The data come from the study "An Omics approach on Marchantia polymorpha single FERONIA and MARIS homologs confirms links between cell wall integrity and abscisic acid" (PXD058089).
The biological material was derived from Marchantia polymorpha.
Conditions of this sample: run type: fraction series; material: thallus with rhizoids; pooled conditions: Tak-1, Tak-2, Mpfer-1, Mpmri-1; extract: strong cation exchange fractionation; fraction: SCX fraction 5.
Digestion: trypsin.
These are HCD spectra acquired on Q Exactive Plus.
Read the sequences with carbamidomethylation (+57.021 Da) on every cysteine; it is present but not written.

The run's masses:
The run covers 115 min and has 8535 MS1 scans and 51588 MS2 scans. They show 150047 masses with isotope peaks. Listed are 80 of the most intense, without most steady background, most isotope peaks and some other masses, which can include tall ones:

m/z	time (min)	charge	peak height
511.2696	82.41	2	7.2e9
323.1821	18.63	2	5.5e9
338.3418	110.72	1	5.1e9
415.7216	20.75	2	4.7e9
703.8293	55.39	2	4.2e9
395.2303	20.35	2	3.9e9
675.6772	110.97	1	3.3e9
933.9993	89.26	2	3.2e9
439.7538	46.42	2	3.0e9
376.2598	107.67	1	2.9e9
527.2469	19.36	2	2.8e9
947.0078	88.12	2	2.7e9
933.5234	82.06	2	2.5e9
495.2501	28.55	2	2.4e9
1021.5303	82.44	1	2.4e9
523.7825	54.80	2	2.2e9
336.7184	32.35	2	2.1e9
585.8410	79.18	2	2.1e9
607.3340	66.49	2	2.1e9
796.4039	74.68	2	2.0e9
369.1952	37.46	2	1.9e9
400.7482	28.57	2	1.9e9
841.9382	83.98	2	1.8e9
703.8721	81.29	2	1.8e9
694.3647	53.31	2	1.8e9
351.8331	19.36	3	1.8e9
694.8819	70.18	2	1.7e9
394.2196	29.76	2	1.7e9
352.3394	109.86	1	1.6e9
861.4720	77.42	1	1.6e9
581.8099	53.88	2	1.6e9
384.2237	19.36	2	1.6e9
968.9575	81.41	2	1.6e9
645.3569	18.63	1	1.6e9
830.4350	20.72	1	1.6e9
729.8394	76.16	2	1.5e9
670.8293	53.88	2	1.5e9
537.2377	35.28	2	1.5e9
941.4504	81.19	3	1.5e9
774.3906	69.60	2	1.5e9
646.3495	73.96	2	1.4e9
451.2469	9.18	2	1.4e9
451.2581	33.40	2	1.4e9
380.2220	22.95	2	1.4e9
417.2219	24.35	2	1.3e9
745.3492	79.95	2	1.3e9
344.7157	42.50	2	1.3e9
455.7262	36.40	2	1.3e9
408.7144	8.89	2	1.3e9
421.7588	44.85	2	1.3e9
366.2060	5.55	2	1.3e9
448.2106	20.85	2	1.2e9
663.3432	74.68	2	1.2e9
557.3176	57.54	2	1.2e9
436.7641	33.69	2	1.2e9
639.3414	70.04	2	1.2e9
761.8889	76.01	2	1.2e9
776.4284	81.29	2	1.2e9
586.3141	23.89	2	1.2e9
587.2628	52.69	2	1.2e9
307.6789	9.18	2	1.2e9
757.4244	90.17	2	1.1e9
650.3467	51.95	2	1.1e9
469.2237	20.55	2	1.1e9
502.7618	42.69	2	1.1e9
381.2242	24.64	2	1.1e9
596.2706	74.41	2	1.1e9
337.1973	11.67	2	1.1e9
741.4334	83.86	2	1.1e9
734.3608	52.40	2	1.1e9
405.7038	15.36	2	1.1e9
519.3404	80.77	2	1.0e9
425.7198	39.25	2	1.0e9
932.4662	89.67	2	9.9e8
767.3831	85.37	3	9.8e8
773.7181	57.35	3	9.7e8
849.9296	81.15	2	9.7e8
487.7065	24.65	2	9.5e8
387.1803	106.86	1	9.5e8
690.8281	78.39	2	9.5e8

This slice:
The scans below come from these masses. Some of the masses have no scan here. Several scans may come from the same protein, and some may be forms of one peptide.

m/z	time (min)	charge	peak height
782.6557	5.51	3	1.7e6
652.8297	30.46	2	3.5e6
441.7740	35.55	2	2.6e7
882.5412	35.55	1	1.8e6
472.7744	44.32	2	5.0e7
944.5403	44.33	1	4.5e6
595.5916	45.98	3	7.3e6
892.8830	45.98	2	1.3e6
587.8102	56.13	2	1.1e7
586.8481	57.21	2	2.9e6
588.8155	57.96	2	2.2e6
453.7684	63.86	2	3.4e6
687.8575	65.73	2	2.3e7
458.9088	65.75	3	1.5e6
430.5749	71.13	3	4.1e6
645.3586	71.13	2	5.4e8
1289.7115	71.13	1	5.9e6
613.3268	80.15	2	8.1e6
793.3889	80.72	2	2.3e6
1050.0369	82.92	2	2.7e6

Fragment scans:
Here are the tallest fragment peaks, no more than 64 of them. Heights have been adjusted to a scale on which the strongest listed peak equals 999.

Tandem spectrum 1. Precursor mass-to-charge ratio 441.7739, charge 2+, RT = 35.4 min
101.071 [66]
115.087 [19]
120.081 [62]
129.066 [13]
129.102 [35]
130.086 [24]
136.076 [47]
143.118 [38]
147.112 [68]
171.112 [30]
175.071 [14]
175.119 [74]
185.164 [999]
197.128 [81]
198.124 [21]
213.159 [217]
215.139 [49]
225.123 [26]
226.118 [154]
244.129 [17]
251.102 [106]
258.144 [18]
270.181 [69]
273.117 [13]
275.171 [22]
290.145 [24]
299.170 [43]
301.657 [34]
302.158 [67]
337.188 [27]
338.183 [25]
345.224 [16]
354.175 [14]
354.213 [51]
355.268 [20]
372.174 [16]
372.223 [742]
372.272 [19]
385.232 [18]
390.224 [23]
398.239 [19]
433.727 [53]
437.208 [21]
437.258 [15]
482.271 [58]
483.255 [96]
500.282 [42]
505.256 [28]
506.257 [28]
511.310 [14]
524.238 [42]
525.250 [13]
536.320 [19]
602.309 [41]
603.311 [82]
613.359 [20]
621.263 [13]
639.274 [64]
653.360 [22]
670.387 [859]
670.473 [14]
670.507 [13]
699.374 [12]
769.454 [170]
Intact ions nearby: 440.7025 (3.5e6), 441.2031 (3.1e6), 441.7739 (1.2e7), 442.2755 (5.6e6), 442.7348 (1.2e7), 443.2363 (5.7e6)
Fragment annotation: imm. Q 101.071, y1-H2O 129.102, y1-NH3 130.086, int(GL-CO) 143.118, y1 147.112, int(GL) 171.112, a2 185.164, int(QP-CO) 198.124, b2 213.159, int(QP) 226.118, y2-NH3 258.144, b3 270.181, y2 275.171, int(GLQ) 299.170, int(QPQ) 354.175, y3-H2O 354.213, y3 372.223, y7^2+ 385.232, int(VGLQ) 398.239, y4-H2O 482.271, y4-NH3 483.255, y4 500.282, y5 613.359, y6-NH3 653.360, y6 670.387, y7 769.454
Proposed peptide: LVGLQPQK
Conf.: 99%
From: Bet v I/Major latex protein domain-containing protein (Mp_5g07330, A0AAF6BFV9)

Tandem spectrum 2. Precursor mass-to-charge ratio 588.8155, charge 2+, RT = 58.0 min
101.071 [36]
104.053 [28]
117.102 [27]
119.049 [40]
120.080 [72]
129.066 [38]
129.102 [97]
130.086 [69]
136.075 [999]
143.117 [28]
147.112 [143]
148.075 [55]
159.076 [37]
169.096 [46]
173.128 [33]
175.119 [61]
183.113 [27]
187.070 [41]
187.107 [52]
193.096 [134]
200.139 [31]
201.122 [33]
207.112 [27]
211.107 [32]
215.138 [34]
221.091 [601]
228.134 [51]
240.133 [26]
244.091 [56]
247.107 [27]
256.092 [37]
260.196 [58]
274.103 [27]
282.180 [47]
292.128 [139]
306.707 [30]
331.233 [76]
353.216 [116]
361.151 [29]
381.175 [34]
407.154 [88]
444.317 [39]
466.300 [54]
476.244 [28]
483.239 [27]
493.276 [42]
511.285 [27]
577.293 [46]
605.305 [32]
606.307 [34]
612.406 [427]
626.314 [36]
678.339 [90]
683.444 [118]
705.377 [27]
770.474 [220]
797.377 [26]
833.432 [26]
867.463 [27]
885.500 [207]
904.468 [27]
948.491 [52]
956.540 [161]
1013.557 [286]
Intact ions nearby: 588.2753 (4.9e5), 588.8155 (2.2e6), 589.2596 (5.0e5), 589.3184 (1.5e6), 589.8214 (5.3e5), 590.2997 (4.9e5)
Fragment annotation: int(GA-CO) 101.071, int(GA) 129.066, y1-H2O 129.102, y1-NH3 130.086, imm. Y 136.075, y1 147.112, int(SA) 159.076, int(AP) 169.096, int(AD) 187.070, a2 193.096, b2 221.091, int(APA) 240.133, int(GAD) 244.091, int(ADS-H2O) 256.092, y2 260.196, int(ADS) 274.103, int(PAL) 282.180, b3 292.128, y6^2+ 306.707, y3 331.233, int(APAL) 353.216, b4 407.154, y4 444.317, int(PALAI) 466.300, y6 612.406, y7 683.444, y8 770.474, y9 885.500, y10 956.540, y11 1013.557
Proposed peptide: YGADSAPALAIK
Conf.: 99%
From: Photosystem I reaction center subunit III (AXG93_3661s1310, A0A176VMU7)

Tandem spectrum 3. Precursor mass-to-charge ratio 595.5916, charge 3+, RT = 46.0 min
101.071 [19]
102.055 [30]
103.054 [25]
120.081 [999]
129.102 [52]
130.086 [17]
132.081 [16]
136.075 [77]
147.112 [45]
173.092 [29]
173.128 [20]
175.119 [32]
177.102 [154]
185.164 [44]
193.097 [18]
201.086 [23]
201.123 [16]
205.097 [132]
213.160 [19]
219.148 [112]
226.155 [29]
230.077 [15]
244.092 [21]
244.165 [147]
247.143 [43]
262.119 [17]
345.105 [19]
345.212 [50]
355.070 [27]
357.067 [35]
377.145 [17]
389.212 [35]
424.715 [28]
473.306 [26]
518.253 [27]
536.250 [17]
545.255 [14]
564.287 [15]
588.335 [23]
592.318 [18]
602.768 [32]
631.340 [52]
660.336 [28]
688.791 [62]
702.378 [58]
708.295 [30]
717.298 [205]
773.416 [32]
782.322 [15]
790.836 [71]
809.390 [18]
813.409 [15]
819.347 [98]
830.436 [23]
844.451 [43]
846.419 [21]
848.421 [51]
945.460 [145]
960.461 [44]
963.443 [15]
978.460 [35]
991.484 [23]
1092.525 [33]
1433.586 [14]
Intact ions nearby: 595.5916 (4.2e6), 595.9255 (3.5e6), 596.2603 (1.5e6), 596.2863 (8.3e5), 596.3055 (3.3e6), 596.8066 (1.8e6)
Fragment annotation: imm. E 102.055, imm. F 120.081, y1-H2O 129.102, y1-NH3 130.086, y1 147.112, a2 177.102, b2 205.097, y2-H2O 226.155, int(GGD) 230.077, int(EN) 244.092, y2 244.165, int(GFG) 262.119, int(GGDD) 345.105, y3 345.212, int(FGGD) 377.145, y4 473.306, y9-H2O^2+ 536.250, y9^2+ 545.255, y5 588.335, y10^2+ 602.768, y12^2+ 688.791, y13-H2O^2+ 708.295, y13^2+ 717.298, y14-NH3^2+ 782.322, y14^2+ 790.836, y15^2+ 819.347, y7 846.419, y8 960.461, y13 1433.586
Proposed peptide: FGFGGDDENEEDKTPK
Conf.: 99%
From: DnaJ protein ERDJ3B (AXG93_2294s1190, A0A176WG55)
Another precursor seems to contribute: VFDQALEGGGAK, charge 2, m/z 596.30; its peaks: b2 247.143, y5 389.212, y6 518.253, y7 631.340, y8 702.378, y9 830.436, y10 945.460, y11 1092.525

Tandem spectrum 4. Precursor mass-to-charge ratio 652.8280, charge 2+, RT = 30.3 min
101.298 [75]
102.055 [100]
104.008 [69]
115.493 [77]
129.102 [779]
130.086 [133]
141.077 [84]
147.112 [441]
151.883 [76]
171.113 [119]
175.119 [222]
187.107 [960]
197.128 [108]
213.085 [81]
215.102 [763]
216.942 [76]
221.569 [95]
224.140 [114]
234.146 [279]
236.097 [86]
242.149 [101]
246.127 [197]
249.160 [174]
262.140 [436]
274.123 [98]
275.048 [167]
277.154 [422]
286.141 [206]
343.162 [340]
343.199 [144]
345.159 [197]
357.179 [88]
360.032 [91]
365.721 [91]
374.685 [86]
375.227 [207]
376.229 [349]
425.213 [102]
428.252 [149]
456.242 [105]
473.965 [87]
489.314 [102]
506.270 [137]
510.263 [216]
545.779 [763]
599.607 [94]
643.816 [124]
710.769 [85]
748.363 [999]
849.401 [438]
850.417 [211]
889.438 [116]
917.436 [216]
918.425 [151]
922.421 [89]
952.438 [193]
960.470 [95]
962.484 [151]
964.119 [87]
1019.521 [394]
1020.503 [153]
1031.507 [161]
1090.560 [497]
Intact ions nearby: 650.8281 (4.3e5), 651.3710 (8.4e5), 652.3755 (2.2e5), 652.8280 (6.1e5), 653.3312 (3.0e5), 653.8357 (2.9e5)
Fragment annotation: imm. E 102.055, y1-H2O 129.102, y1-NH3 130.086, y1 147.112, int(VA) 171.113, a2 187.107, b2 215.102, y2 234.146, int(AGL) 242.149, b3 286.141, b4 343.162, int(AGLT) 343.199, y6^2+ 374.685, y7^2+ 425.213, a5 428.252, b5 456.242, y9^2+ 510.263, y10^2+ 545.779, prec-H2O^2+ 643.816, y6 748.363, y7 849.401, y8 962.484, y9 1019.521, y10 1090.560
Proposed peptide: DVAGLTPCKESK
Conf.: 99%
From: Photosystem I reaction center subunit III (AXG93_3661s1310, A0A176VMU7)

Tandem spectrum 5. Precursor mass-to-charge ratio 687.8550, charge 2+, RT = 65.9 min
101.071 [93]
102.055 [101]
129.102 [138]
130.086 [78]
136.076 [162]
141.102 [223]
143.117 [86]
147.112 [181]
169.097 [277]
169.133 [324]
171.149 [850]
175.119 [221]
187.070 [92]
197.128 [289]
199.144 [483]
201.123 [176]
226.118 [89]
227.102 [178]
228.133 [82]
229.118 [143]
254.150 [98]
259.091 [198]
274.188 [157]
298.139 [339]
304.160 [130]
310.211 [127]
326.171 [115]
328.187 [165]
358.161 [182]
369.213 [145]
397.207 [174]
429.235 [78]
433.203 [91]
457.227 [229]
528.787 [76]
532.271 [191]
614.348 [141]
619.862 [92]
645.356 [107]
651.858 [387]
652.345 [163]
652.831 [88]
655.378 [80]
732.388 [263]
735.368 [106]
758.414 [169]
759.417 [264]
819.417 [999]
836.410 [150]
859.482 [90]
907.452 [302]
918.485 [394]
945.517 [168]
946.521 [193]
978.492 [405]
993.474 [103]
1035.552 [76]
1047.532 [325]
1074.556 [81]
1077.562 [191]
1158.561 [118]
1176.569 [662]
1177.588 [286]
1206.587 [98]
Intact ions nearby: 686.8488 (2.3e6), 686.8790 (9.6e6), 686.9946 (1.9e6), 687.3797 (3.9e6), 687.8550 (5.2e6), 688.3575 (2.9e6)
Fragment annotation: imm. E 102.055, a2 171.149, y1 175.119, b2 199.144, y2 304.160, b3 328.187, int(VEE) 358.161, a4 429.235, y3 433.203, b4 457.227, y4 532.271, y5 645.356, y6 732.388, y7 819.417, y8 918.485, y9 1047.532, y10-H2O 1158.561, y10 1176.569
Proposed peptide: VVEEVSSIVEER
Conf.: 90%
From: Geranylgeranyl diphosphate synthase (AXG93_2253s1070, A0A176VUZ2)

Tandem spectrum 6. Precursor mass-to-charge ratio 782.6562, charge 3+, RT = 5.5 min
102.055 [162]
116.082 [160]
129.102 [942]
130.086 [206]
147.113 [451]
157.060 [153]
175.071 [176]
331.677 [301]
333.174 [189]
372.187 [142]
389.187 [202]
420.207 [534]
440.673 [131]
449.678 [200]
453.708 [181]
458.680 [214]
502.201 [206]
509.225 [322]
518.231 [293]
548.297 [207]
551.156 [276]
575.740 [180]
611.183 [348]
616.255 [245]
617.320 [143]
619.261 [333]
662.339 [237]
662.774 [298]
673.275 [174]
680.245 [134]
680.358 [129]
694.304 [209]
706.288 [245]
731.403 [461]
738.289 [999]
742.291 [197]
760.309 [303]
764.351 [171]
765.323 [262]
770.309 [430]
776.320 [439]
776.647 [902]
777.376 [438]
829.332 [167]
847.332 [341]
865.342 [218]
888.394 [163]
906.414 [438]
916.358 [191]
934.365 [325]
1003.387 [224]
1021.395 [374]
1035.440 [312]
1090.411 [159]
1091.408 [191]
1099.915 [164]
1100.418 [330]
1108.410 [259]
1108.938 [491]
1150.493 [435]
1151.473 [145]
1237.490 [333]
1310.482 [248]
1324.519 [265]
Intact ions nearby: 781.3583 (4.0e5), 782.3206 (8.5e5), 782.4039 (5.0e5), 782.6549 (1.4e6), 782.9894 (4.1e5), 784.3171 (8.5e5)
Fragment annotation: imm. E 102.055, y1-H2O 129.102, y1-NH3 130.086, y1 147.113, int(SS-H2O) 157.060, int(SS) 175.071, y6^2+ 331.677, y3 333.174, b4 372.187, y7^2+ 389.187, y4 420.207, y8^2+ 453.708, b10-H2O^2+ 458.680, b11-H2O^2+ 502.201, y9-H2O^2+ 509.225, y9^2+ 518.231, y5 548.297, y10^2+ 575.740, b6 616.255, y11^2+ 619.261, y6 662.339, y12^2+ 662.774, b7 673.275, y13^2+ 706.288, b8-H2O 742.291, b8 760.309, prec-H2O^3+ 776.320, prec-NH3^3+ 776.647, y7 777.376, b9-H2O 829.332, b9 847.332, y17^2+ 865.342, y8-H2O 888.394, y8 906.414, b10-H2O 916.358, b10 934.365, b11-H2O 1003.387, b11 1021.395, y9 1035.440, b12-H2O 1090.411, b12-NH3 1091.408, b22^2+ 1099.915, y22-NH3^2+ 1100.418, b12 1108.410, y22^2+ 1108.938, y10 1150.493, y11 1237.490, b14 1310.482, y12 1324.519
Proposed peptide: KGGEEDGSSSSSSDEEDNKSGEK selected as M+1
Conf.: 99%
From: Dehydrin (AXG93_2931s1100, A0A176VVN3)

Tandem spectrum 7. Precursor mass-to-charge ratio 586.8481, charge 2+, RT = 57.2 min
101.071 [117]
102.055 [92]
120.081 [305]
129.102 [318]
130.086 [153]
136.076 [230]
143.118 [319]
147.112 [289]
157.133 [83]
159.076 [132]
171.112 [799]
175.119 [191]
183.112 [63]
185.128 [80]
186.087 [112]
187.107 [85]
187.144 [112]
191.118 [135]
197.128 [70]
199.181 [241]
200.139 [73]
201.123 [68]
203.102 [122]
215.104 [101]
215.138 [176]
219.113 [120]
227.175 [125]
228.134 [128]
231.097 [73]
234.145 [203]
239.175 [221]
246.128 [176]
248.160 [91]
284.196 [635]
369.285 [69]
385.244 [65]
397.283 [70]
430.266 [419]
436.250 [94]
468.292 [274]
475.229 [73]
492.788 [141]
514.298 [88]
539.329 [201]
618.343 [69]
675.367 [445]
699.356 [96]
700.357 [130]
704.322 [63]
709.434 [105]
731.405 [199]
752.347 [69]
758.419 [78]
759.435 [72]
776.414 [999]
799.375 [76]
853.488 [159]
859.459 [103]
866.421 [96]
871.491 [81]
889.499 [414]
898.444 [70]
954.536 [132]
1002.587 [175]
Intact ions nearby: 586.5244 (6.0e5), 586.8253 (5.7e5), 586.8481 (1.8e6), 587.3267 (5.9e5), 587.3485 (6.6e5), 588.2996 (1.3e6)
Fragment annotation: y1-H2O 129.102, y1-NH3 130.086, a2 143.118, y1 147.112, int(AL-CO) 157.133, int(TG) 159.076, b2 171.112, int(AL) 185.128, int(VS) 187.107, int(LT-CO) 187.144, int(PV) 197.128, int(LL-CO) 199.181, int(LT) 215.138, int(LL) 227.175, y2 234.145, b3 284.196, a4 369.285, int(LLTG) 385.244, b4 397.283, y4 430.266, y9-H2O^2+ 436.250, y10-H2O^2+ 492.788, y6 618.343, y7 675.367, y8 776.414, y9-H2O 871.491, y9 889.499, y10 1002.587
Proposed peptide: VALLTGSTPVSK
Conf.: 99%
From: DNA helicase (Mp_3g22370, A0AAF6B3J6)

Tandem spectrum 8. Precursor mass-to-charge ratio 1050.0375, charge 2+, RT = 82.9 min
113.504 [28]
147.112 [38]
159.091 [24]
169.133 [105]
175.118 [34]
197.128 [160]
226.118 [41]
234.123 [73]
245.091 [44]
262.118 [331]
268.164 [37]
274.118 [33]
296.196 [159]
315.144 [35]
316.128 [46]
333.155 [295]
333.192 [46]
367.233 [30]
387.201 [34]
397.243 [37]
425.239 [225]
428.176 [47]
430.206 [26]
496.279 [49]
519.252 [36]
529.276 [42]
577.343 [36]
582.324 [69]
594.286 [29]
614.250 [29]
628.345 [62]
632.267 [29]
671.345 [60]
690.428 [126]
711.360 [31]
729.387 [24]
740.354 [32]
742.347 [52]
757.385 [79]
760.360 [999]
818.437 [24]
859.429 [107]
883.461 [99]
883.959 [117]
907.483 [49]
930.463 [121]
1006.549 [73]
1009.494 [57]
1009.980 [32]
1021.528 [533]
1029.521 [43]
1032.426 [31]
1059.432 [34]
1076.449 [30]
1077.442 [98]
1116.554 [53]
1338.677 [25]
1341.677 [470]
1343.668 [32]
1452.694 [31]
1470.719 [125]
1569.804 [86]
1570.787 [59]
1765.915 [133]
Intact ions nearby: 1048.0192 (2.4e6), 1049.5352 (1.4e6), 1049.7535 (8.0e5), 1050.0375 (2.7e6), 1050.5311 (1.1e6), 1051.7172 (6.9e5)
Fragment annotation: y1 147.112, imm. W 159.091, int(PV-CO) 169.133, int(PV) 197.128, int(PQ) 226.118, a2 234.123, b2-NH3 245.091, b2 262.118, int(APV) 268.164, int(PVV) 296.196, b3-H2O 315.144, b3-NH3 316.128, b3 333.155, y2 333.192, int(APVV) 367.233, int(PVVE) 425.239, int(PGSGE) 428.176, b4 430.206, y4 519.252, b5 529.276, int(PQSVAV) 582.324, b6 628.345, y13^2+ 671.345, a7 729.387, b7-NH3 740.354, y7-H2O 742.347, b7 757.385, y7 760.360, y8 859.429, y17^2+ 883.461, y17^2+ M+1 883.959, y9 930.463, y10 1029.521, y11 1116.554, y13 1341.677, y14-H2O 1452.694, y14 1470.719, y15 1569.804, y17 1765.915
Proposed peptide: NFAPVVEPQSVAVPGSGEWK selected as M+1
Conf.: 99%
From: AMP-dependent synthetase/ligase domain-containing protein (Mp_4g19160, A0AAF6BBH7)

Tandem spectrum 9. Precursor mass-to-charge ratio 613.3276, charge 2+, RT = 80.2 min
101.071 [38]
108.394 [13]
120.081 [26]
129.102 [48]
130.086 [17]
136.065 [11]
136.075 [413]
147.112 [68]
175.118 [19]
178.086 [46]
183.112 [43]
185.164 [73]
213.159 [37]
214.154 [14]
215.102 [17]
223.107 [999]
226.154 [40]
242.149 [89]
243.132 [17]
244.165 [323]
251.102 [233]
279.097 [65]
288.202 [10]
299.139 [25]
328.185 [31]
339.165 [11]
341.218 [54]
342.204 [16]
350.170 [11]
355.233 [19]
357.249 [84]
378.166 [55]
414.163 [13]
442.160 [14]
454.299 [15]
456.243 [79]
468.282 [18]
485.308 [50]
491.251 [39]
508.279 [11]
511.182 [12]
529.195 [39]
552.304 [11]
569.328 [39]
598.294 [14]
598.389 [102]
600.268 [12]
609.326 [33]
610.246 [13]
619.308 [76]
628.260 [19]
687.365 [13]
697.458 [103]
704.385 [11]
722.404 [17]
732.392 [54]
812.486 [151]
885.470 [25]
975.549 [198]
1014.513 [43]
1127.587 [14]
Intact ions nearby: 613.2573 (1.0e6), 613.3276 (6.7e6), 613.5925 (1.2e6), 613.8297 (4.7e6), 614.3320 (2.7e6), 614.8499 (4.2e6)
Fragment annotation: imm. Q 101.071, y1-H2O 129.102, y1-NH3 130.086, imm. Y 136.075, y1 147.112, int(VL-CO) 185.164, int(VL) 213.159, int(LQ-CO) 214.154, int(DV) 215.102, a2 223.107, y2-H2O 226.154, int(LQ) 242.149, y2 244.165, b2 251.102, int(YD) 279.097, int(DVL) 328.185, int(VLQ) 341.218, int(LQI) 355.233, y3 357.249, int(YDV) 378.166, b3 414.163, int(YYD) 442.160, int(VLQI) 454.299, int(DVLQ) 456.243, y4-NH3 468.282, y4 485.308, int(YDVL) 491.251, b4-H2O 511.182, b4 529.195, y5 598.389, a5 600.268, b5-H2O 610.246, b5 628.260, y6 697.458, y7 812.486, y8 975.549
Proposed peptide: SYYDVLQIPK
Conf.: 99%
From: DnaJ protein ERDJ3B (AXG93_2294s1190, A0A176WG55)

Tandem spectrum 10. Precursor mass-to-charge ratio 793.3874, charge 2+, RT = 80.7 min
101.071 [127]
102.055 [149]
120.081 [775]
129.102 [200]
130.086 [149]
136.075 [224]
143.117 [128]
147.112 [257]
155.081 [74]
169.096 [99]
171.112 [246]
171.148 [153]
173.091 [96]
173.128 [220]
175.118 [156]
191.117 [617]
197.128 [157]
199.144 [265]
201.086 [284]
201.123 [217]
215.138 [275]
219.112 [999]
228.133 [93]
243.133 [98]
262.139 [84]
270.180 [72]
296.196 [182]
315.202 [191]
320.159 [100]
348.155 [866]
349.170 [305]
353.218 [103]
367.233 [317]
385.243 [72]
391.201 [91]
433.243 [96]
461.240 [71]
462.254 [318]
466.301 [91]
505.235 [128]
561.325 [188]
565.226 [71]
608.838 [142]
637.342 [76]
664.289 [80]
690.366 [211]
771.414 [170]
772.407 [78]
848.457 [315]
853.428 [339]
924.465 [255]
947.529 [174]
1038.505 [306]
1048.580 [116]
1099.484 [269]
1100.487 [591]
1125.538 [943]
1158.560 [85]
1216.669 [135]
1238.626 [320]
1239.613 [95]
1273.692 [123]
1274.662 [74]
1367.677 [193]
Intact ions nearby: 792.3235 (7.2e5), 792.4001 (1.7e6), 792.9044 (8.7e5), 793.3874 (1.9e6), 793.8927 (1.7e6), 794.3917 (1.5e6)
Fragment annotation: imm. E 102.055, imm. F 120.081, y1-H2O 129.102, y1-NH3 130.086, imm. Y 136.075, y1 147.112, int(AE-CO) 173.091, int(IS-CO) 173.128, a2 191.117, int(AE) 201.086, int(IS) 201.123, int(EI-CO) 215.138, b2 219.112, int(EI) 243.133, y2 262.139, a3 320.159, b3 348.155, y3 349.170, a4 433.243, b4 461.240, y4 462.254, y5 561.325, y6 690.366, y7 853.428, y8 924.465, y9 1038.505, y10 1125.538, y11 1238.626, y12 1367.677
Proposed peptide: FAEISNAYEVLSDK
Conf.: 99%
From: DnaJ protein ERDJ3B (AXG93_2294s1190, A0A176WG55)

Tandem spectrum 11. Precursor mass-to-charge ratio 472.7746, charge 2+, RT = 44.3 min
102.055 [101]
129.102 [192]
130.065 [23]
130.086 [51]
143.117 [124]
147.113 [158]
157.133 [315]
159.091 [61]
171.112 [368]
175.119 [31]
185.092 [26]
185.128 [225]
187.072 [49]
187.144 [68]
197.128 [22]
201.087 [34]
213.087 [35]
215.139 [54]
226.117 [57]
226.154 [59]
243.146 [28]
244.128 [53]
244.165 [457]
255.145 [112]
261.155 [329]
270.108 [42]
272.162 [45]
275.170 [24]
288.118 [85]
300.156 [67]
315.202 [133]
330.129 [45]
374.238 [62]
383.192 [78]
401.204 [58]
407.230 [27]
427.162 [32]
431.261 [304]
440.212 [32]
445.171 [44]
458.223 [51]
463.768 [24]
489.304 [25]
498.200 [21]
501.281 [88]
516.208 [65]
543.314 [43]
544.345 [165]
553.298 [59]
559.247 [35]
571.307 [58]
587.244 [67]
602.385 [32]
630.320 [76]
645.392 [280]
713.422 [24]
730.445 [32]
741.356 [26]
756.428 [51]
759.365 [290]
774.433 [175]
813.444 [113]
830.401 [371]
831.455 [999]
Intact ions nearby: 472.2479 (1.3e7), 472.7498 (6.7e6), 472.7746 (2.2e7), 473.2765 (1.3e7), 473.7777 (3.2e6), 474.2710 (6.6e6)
Fragment annotation: imm. E 102.055, y1-H2O 129.102, y1-NH3 130.086, a2 143.117, y1 147.113, b2 171.112, int(GE) 187.072, int(TL-CO) 187.144, int(TL-H2O) 197.128, int(TL) 215.139, y2-H2O 243.146, y2-NH3 244.128, y2 261.155, int(GET-H2O) 270.108, a3 272.162, int(GET) 288.118, b3 300.156, y3 374.238, b4-H2O 383.192, b4 401.204, y8-H2O^2+ 407.230, y4 431.261, prec-H2O^2+ 463.768, a6 543.314, y5 544.345, b6-H2O 553.298, b6 571.307, y6 645.392, y7-H2O 756.428, y7 774.433, y8-H2O 813.444, y8 831.455
Proposed peptide: IGETLGINK
Conf.: 99%
From: Dehydrin (AXG93_2931s1100, A0A176VVN3)
Another precursor seems to contribute: IAEEWAPK, charge 2, m/z 472.25; its peaks: b2 185.128, y2 244.165, y3 315.202, y4 501.281, y5 630.320, y6 759.365, y7 830.401

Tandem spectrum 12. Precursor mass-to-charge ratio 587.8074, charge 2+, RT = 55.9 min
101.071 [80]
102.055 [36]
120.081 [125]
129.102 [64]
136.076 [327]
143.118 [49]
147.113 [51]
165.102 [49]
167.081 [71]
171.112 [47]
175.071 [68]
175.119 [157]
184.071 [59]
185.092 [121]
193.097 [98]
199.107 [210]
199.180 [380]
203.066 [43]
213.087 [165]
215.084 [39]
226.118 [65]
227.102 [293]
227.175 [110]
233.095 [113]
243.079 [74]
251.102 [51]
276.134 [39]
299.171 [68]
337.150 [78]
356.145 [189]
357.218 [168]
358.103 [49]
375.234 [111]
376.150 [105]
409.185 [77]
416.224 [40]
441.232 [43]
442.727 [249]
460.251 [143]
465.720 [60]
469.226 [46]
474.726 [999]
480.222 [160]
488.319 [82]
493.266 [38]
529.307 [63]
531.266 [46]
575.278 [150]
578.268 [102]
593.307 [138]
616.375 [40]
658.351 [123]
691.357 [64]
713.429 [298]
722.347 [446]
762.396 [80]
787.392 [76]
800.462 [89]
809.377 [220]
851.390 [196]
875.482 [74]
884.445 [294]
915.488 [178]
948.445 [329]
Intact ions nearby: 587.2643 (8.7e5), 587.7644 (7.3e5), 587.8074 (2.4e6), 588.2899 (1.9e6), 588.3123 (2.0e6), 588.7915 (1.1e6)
Fragment annotation: imm. E 102.055, y1 175.119, a2 199.180, b2 227.175, int(PEE) 356.145, y3 409.185, y4-CH4SO 416.224, y8-CH4SO^2+ 442.727, y8-H2O^2+ 465.720, int(LPEE) 469.226, y8^2+ 474.726, y4 480.222, y5-CH4SO 529.307, y9^2+ 531.266, y5 593.307, y6-CH4SO 658.351, y6 722.347, y7-CH4SO 787.392, y7 851.390, y8-CH4SO 884.445, y8 948.445
Proposed peptide: ILPEEIASM[+15.9949]R
Conf.: 90%
From: Bet v I/Major latex protein domain-containing protein (Mp_5g07330, A0AAF6BFV9)
Another precursor seems to contribute: EMDSPQLSIR, charge 2, m/z 588.29; its peaks: y3 375.234, y4 488.319, y5 616.375, y6 713.429, y7 800.462, y8 915.488

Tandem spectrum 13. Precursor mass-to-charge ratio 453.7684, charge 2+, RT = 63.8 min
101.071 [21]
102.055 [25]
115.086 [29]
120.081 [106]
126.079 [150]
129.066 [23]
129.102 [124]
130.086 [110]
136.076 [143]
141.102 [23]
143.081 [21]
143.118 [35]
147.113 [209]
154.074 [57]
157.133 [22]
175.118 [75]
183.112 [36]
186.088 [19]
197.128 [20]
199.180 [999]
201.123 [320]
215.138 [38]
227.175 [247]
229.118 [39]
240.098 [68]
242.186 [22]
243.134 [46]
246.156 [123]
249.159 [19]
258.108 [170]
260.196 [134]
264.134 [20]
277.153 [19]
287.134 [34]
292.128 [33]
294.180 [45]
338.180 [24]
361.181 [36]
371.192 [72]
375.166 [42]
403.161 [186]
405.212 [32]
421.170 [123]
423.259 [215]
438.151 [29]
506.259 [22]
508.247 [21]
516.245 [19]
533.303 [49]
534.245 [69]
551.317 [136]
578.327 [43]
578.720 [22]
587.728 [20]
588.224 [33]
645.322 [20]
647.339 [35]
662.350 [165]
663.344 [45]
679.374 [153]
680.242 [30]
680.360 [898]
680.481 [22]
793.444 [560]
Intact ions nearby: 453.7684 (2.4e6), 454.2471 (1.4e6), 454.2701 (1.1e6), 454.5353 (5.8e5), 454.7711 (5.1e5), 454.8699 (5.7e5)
Fragment annotation: imm. Q 101.071, imm. E 102.055, y1-H2O 129.102, y1-NH3 130.086, imm. Y 136.076, y1 147.113, a2 199.180, int(LE-CO) 215.138, b2 227.175, int(EQ-H2O) 240.098, y2-H2O 242.186, int(LE) 243.134, int(YL-CO) 249.159, int(EQ) 258.108, y2 260.196, int(QY-CO) 264.134, int(YL) 277.153, int(QY) 292.128, int(LEQ) 371.192, int(EQY-H2O) 403.161, int(QYL) 405.212, int(EQY) 421.170, y3 423.259, y4-H2O 533.303, y4 551.317, b5 647.339, y5-H2O 662.350, y5 680.360, y6 793.444
Proposed peptide: LLEQYLK
Conf.: 99%
From: Bet v I/Major latex protein domain-containing protein (Mp_5g07330, A0AAF6BFV9)

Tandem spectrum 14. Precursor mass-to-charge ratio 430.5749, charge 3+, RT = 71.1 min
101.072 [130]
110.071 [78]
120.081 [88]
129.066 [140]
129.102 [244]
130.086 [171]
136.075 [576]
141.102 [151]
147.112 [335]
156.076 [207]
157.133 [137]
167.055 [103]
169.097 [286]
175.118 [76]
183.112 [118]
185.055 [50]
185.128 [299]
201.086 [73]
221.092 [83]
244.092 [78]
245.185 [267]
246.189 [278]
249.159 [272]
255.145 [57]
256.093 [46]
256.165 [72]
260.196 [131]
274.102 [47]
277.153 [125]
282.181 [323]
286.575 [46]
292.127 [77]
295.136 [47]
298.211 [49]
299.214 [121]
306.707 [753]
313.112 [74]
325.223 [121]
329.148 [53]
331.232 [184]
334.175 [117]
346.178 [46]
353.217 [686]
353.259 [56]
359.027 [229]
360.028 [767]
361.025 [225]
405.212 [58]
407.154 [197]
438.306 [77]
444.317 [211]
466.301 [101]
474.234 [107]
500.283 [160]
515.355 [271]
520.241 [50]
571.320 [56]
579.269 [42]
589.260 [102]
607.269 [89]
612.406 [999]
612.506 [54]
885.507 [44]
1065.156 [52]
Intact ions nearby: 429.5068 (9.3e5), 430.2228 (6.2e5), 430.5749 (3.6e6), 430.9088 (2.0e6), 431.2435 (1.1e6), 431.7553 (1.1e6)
Against scan 2, this peptide measures about 113.09 Da heavier. Shared peaks include that scan's y1, y2, y3, y4, y6, y6^2+ and y9. Moved by the same mass: scan 2's b2 to 334.175 (b3 here), b3 to 405.212 (b4 here), b4 to 520.241 (b5 here).
Fragment annotation: y1-H2O 129.102, y1-NH3 130.086, imm. Y 136.075, y1 147.112, int(GAD) 244.092, a2 249.159, int(ADS-H2O) 256.093, int(ALA) 256.165, y2 260.196, int(ADS) 274.102, b2 277.153, int(PAL) 282.181, int(YGA) 292.127, int(LAI) 298.211, y6^2+ 306.707, y3 331.232, b3 334.175, int(APAL) 353.217, b4 405.212, int(YGAD) 407.154, y4 444.317, int(PALAI) 466.301, y5 515.355, b5 520.241, b6-H2O 589.260, b6 607.269, y6 612.406, y9 885.507
Proposed peptide: LYGADSAPALAIK
Conf.: 99%
From: Photosystem I reaction center subunit III (AXG93_3661s1310, A0A176VMU7)

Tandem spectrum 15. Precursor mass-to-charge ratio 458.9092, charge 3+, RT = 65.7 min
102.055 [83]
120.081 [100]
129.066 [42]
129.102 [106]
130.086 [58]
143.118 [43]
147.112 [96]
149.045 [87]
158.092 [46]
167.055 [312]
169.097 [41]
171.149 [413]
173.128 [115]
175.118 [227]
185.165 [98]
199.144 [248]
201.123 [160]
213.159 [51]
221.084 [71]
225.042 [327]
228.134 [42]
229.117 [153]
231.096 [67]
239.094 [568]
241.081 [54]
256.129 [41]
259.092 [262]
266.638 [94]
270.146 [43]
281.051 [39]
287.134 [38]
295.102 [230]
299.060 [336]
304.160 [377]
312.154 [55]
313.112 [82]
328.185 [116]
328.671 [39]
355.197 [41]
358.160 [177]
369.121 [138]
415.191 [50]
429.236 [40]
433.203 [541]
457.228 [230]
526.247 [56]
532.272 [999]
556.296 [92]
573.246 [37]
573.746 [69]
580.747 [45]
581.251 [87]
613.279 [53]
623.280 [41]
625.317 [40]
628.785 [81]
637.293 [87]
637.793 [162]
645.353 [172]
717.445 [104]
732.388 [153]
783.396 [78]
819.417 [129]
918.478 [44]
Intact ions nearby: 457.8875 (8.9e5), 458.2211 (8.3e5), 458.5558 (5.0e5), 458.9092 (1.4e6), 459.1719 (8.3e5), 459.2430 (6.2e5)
Same neutral mass as scan 5, in a different charge state and at about the same time. Recurring here: scan 5's y1, y2, y3, y4, y5, y6, y7 and y8.
Fragment annotation: imm. E 102.055, y1-NH3 158.092, a2 171.149, int(SI-CO) 173.128, y1 175.118, int(IV-CO) 185.165, b2 199.144, int(SI) 201.123, int(IV) 213.159, int(VE) 229.117, int(EE-CO) 231.096, int(EE-H2O) 241.081, int(EE) 259.092, y4^2+ 266.638, y2-NH3 287.134, y2 304.160, b3 328.185, int(VEE) 358.160, y3-H2O 415.191, a4 429.236, y3 433.203, b4 457.228, y4 532.272, b5 556.296, b6-H2O 625.317, y5 645.353, y6 732.388, y7 819.417, y8 918.478
Proposed peptide: VVEEVSSIVEER
Conf.: 99%
From: Geranylgeranyl diphosphate synthase (AXG93_2253s1070, A0A176VUZ2)

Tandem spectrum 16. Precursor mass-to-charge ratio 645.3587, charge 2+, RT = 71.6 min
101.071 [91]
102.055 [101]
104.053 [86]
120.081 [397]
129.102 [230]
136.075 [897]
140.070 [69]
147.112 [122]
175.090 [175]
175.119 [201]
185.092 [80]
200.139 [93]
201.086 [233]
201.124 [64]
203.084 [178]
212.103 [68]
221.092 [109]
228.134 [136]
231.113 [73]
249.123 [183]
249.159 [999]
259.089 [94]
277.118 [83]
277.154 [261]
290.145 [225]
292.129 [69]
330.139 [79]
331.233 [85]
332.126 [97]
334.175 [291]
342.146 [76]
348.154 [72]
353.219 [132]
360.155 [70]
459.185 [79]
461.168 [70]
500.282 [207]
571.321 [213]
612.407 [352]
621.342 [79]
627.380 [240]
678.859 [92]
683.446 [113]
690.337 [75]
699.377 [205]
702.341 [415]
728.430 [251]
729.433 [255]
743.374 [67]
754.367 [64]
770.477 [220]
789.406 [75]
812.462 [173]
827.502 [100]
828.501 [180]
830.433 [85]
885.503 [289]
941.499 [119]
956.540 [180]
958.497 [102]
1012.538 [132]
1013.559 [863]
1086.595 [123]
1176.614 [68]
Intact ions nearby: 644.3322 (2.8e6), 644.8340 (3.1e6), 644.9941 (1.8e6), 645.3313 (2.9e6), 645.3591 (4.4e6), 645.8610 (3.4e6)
The same neutral mass as scan 14, at another charge and at about the same time. Shared peaks include scan 14's b2, b3, y1, y3, y6 and y9.
Fragment annotation: y1-H2O 129.102, imm. Y 136.075, y1 147.112, int(YG) 221.092, a2 249.159, b2 277.154, int(YGA) 292.129, y3 331.233, b3 334.175, int(APAL) 353.219, y6 612.407, y7 683.446, y8 770.477, y9 885.503, y10 956.540, y11 1013.559, y12 1176.614
Proposed peptide: LYGADSAPALAIK
Conf.: 99%
From: Photosystem I reaction center subunit III (AXG93_3661s1310, A0A176VMU7)
Another precursor seems to contribute: EFAELQAPIDR, charge 2, m/z 644.83; its peaks: y1 175.119, b2 277.118, y2 290.145, b3 348.154, y4 500.282, y5 571.321, y6 699.377, y7 812.462, y8 941.499, y9 1012.538

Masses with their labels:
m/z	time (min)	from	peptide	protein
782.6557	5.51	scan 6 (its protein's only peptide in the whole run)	KGGEEDGSSSSSSDEEDNKSGEK selected as M+1	Dehydrin (A0A176VVN3) (rests on one peptide)
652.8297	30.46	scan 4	DVAGLTPCKESK	Photosystem I reaction center subunit III (A0A176VMU7)
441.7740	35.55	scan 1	LVGLQPQK	Bet v I/Major latex protein domain-containing protein (A0AAF6BFV9)
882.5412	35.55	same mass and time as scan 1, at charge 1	LVGLQPQK	Bet v I/Major latex protein domain-containing protein (A0AAF6BFV9)
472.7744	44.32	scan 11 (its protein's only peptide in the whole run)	IGETLGINK	Dehydrin (A0A176VVN3) (rests on one peptide)
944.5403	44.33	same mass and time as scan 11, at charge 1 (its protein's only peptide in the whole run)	IGETLGINK	Dehydrin (A0A176VVN3) (rests on one peptide)
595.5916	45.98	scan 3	FGFGGDDENEEDKTPK	DnaJ protein ERDJ3B (A0A176WG55)
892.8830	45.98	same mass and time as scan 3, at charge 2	FGFGGDDENEEDKTPK	DnaJ protein ERDJ3B (A0A176WG55)
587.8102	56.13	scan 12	ILPEEIASM[+15.9949]R	Bet v I/Major latex protein domain-containing protein (A0AAF6BFV9)
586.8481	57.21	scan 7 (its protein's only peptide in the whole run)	VALLTGSTPVSK	DNA helicase (A0AAF6B3J6) (rests on one peptide)
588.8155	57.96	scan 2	YGADSAPALAIK	Photosystem I reaction center subunit III (A0A176VMU7)
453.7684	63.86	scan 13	LLEQYLK	Bet v I/Major latex protein domain-containing protein (A0AAF6BFV9)
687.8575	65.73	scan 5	VVEEVSSIVEER	Geranylgeranyl diphosphate synthase (A0A176VUZ2)
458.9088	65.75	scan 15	VVEEVSSIVEER	Geranylgeranyl diphosphate synthase (A0A176VUZ2)
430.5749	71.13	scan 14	LYGADSAPALAIK	Photosystem I reaction center subunit III (A0A176VMU7)
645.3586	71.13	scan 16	LYGADSAPALAIK	Photosystem I reaction center subunit III (A0A176VMU7)
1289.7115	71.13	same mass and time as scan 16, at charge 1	LYGADSAPALAIK	Photosystem I reaction center subunit III (A0A176VMU7)
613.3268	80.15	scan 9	SYYDVLQIPK	DnaJ protein ERDJ3B (A0A176WG55)
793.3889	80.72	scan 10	FAEISNAYEVLSDK	DnaJ protein ERDJ3B (A0A176WG55)
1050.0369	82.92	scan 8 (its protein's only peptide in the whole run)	NFAPVVEPQSVAVPGSGEWK selected as M+1	AMP-dependent synthetase/ligase domain-containing protein (A0AAF6BBH7) (rests on one peptide)

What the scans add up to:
- Scans 1, 12 and 13: 3 peptides of Bet v I/Major latex protein domain-containing protein (Mp_5g07330, A0AAF6BFV9). These scans cover residues 31-40, 70-77 and 144-150 of its 160 residues.
- Scans 2, 4, 14 and 16: 3 peptides of Photosystem I reaction center subunit III (AXG93_3661s1310, A0A176VMU7). These scans cover residues 120-131 and 150-162 of its 280 residues.
- Scans 3, 9 and 10: 3 peptides of DnaJ protein ERDJ3B (AXG93_2294s1190, A0A176WG55). These scans cover residues 74-83, 116-129 and 171-186 of its 400 residues.
- Scans 6 and 11: 2 peptides of Dehydrin (AXG93_2931s1100, A0A176VVN3). These scans cover residues 186-194 and 201-223 of its 230 residues.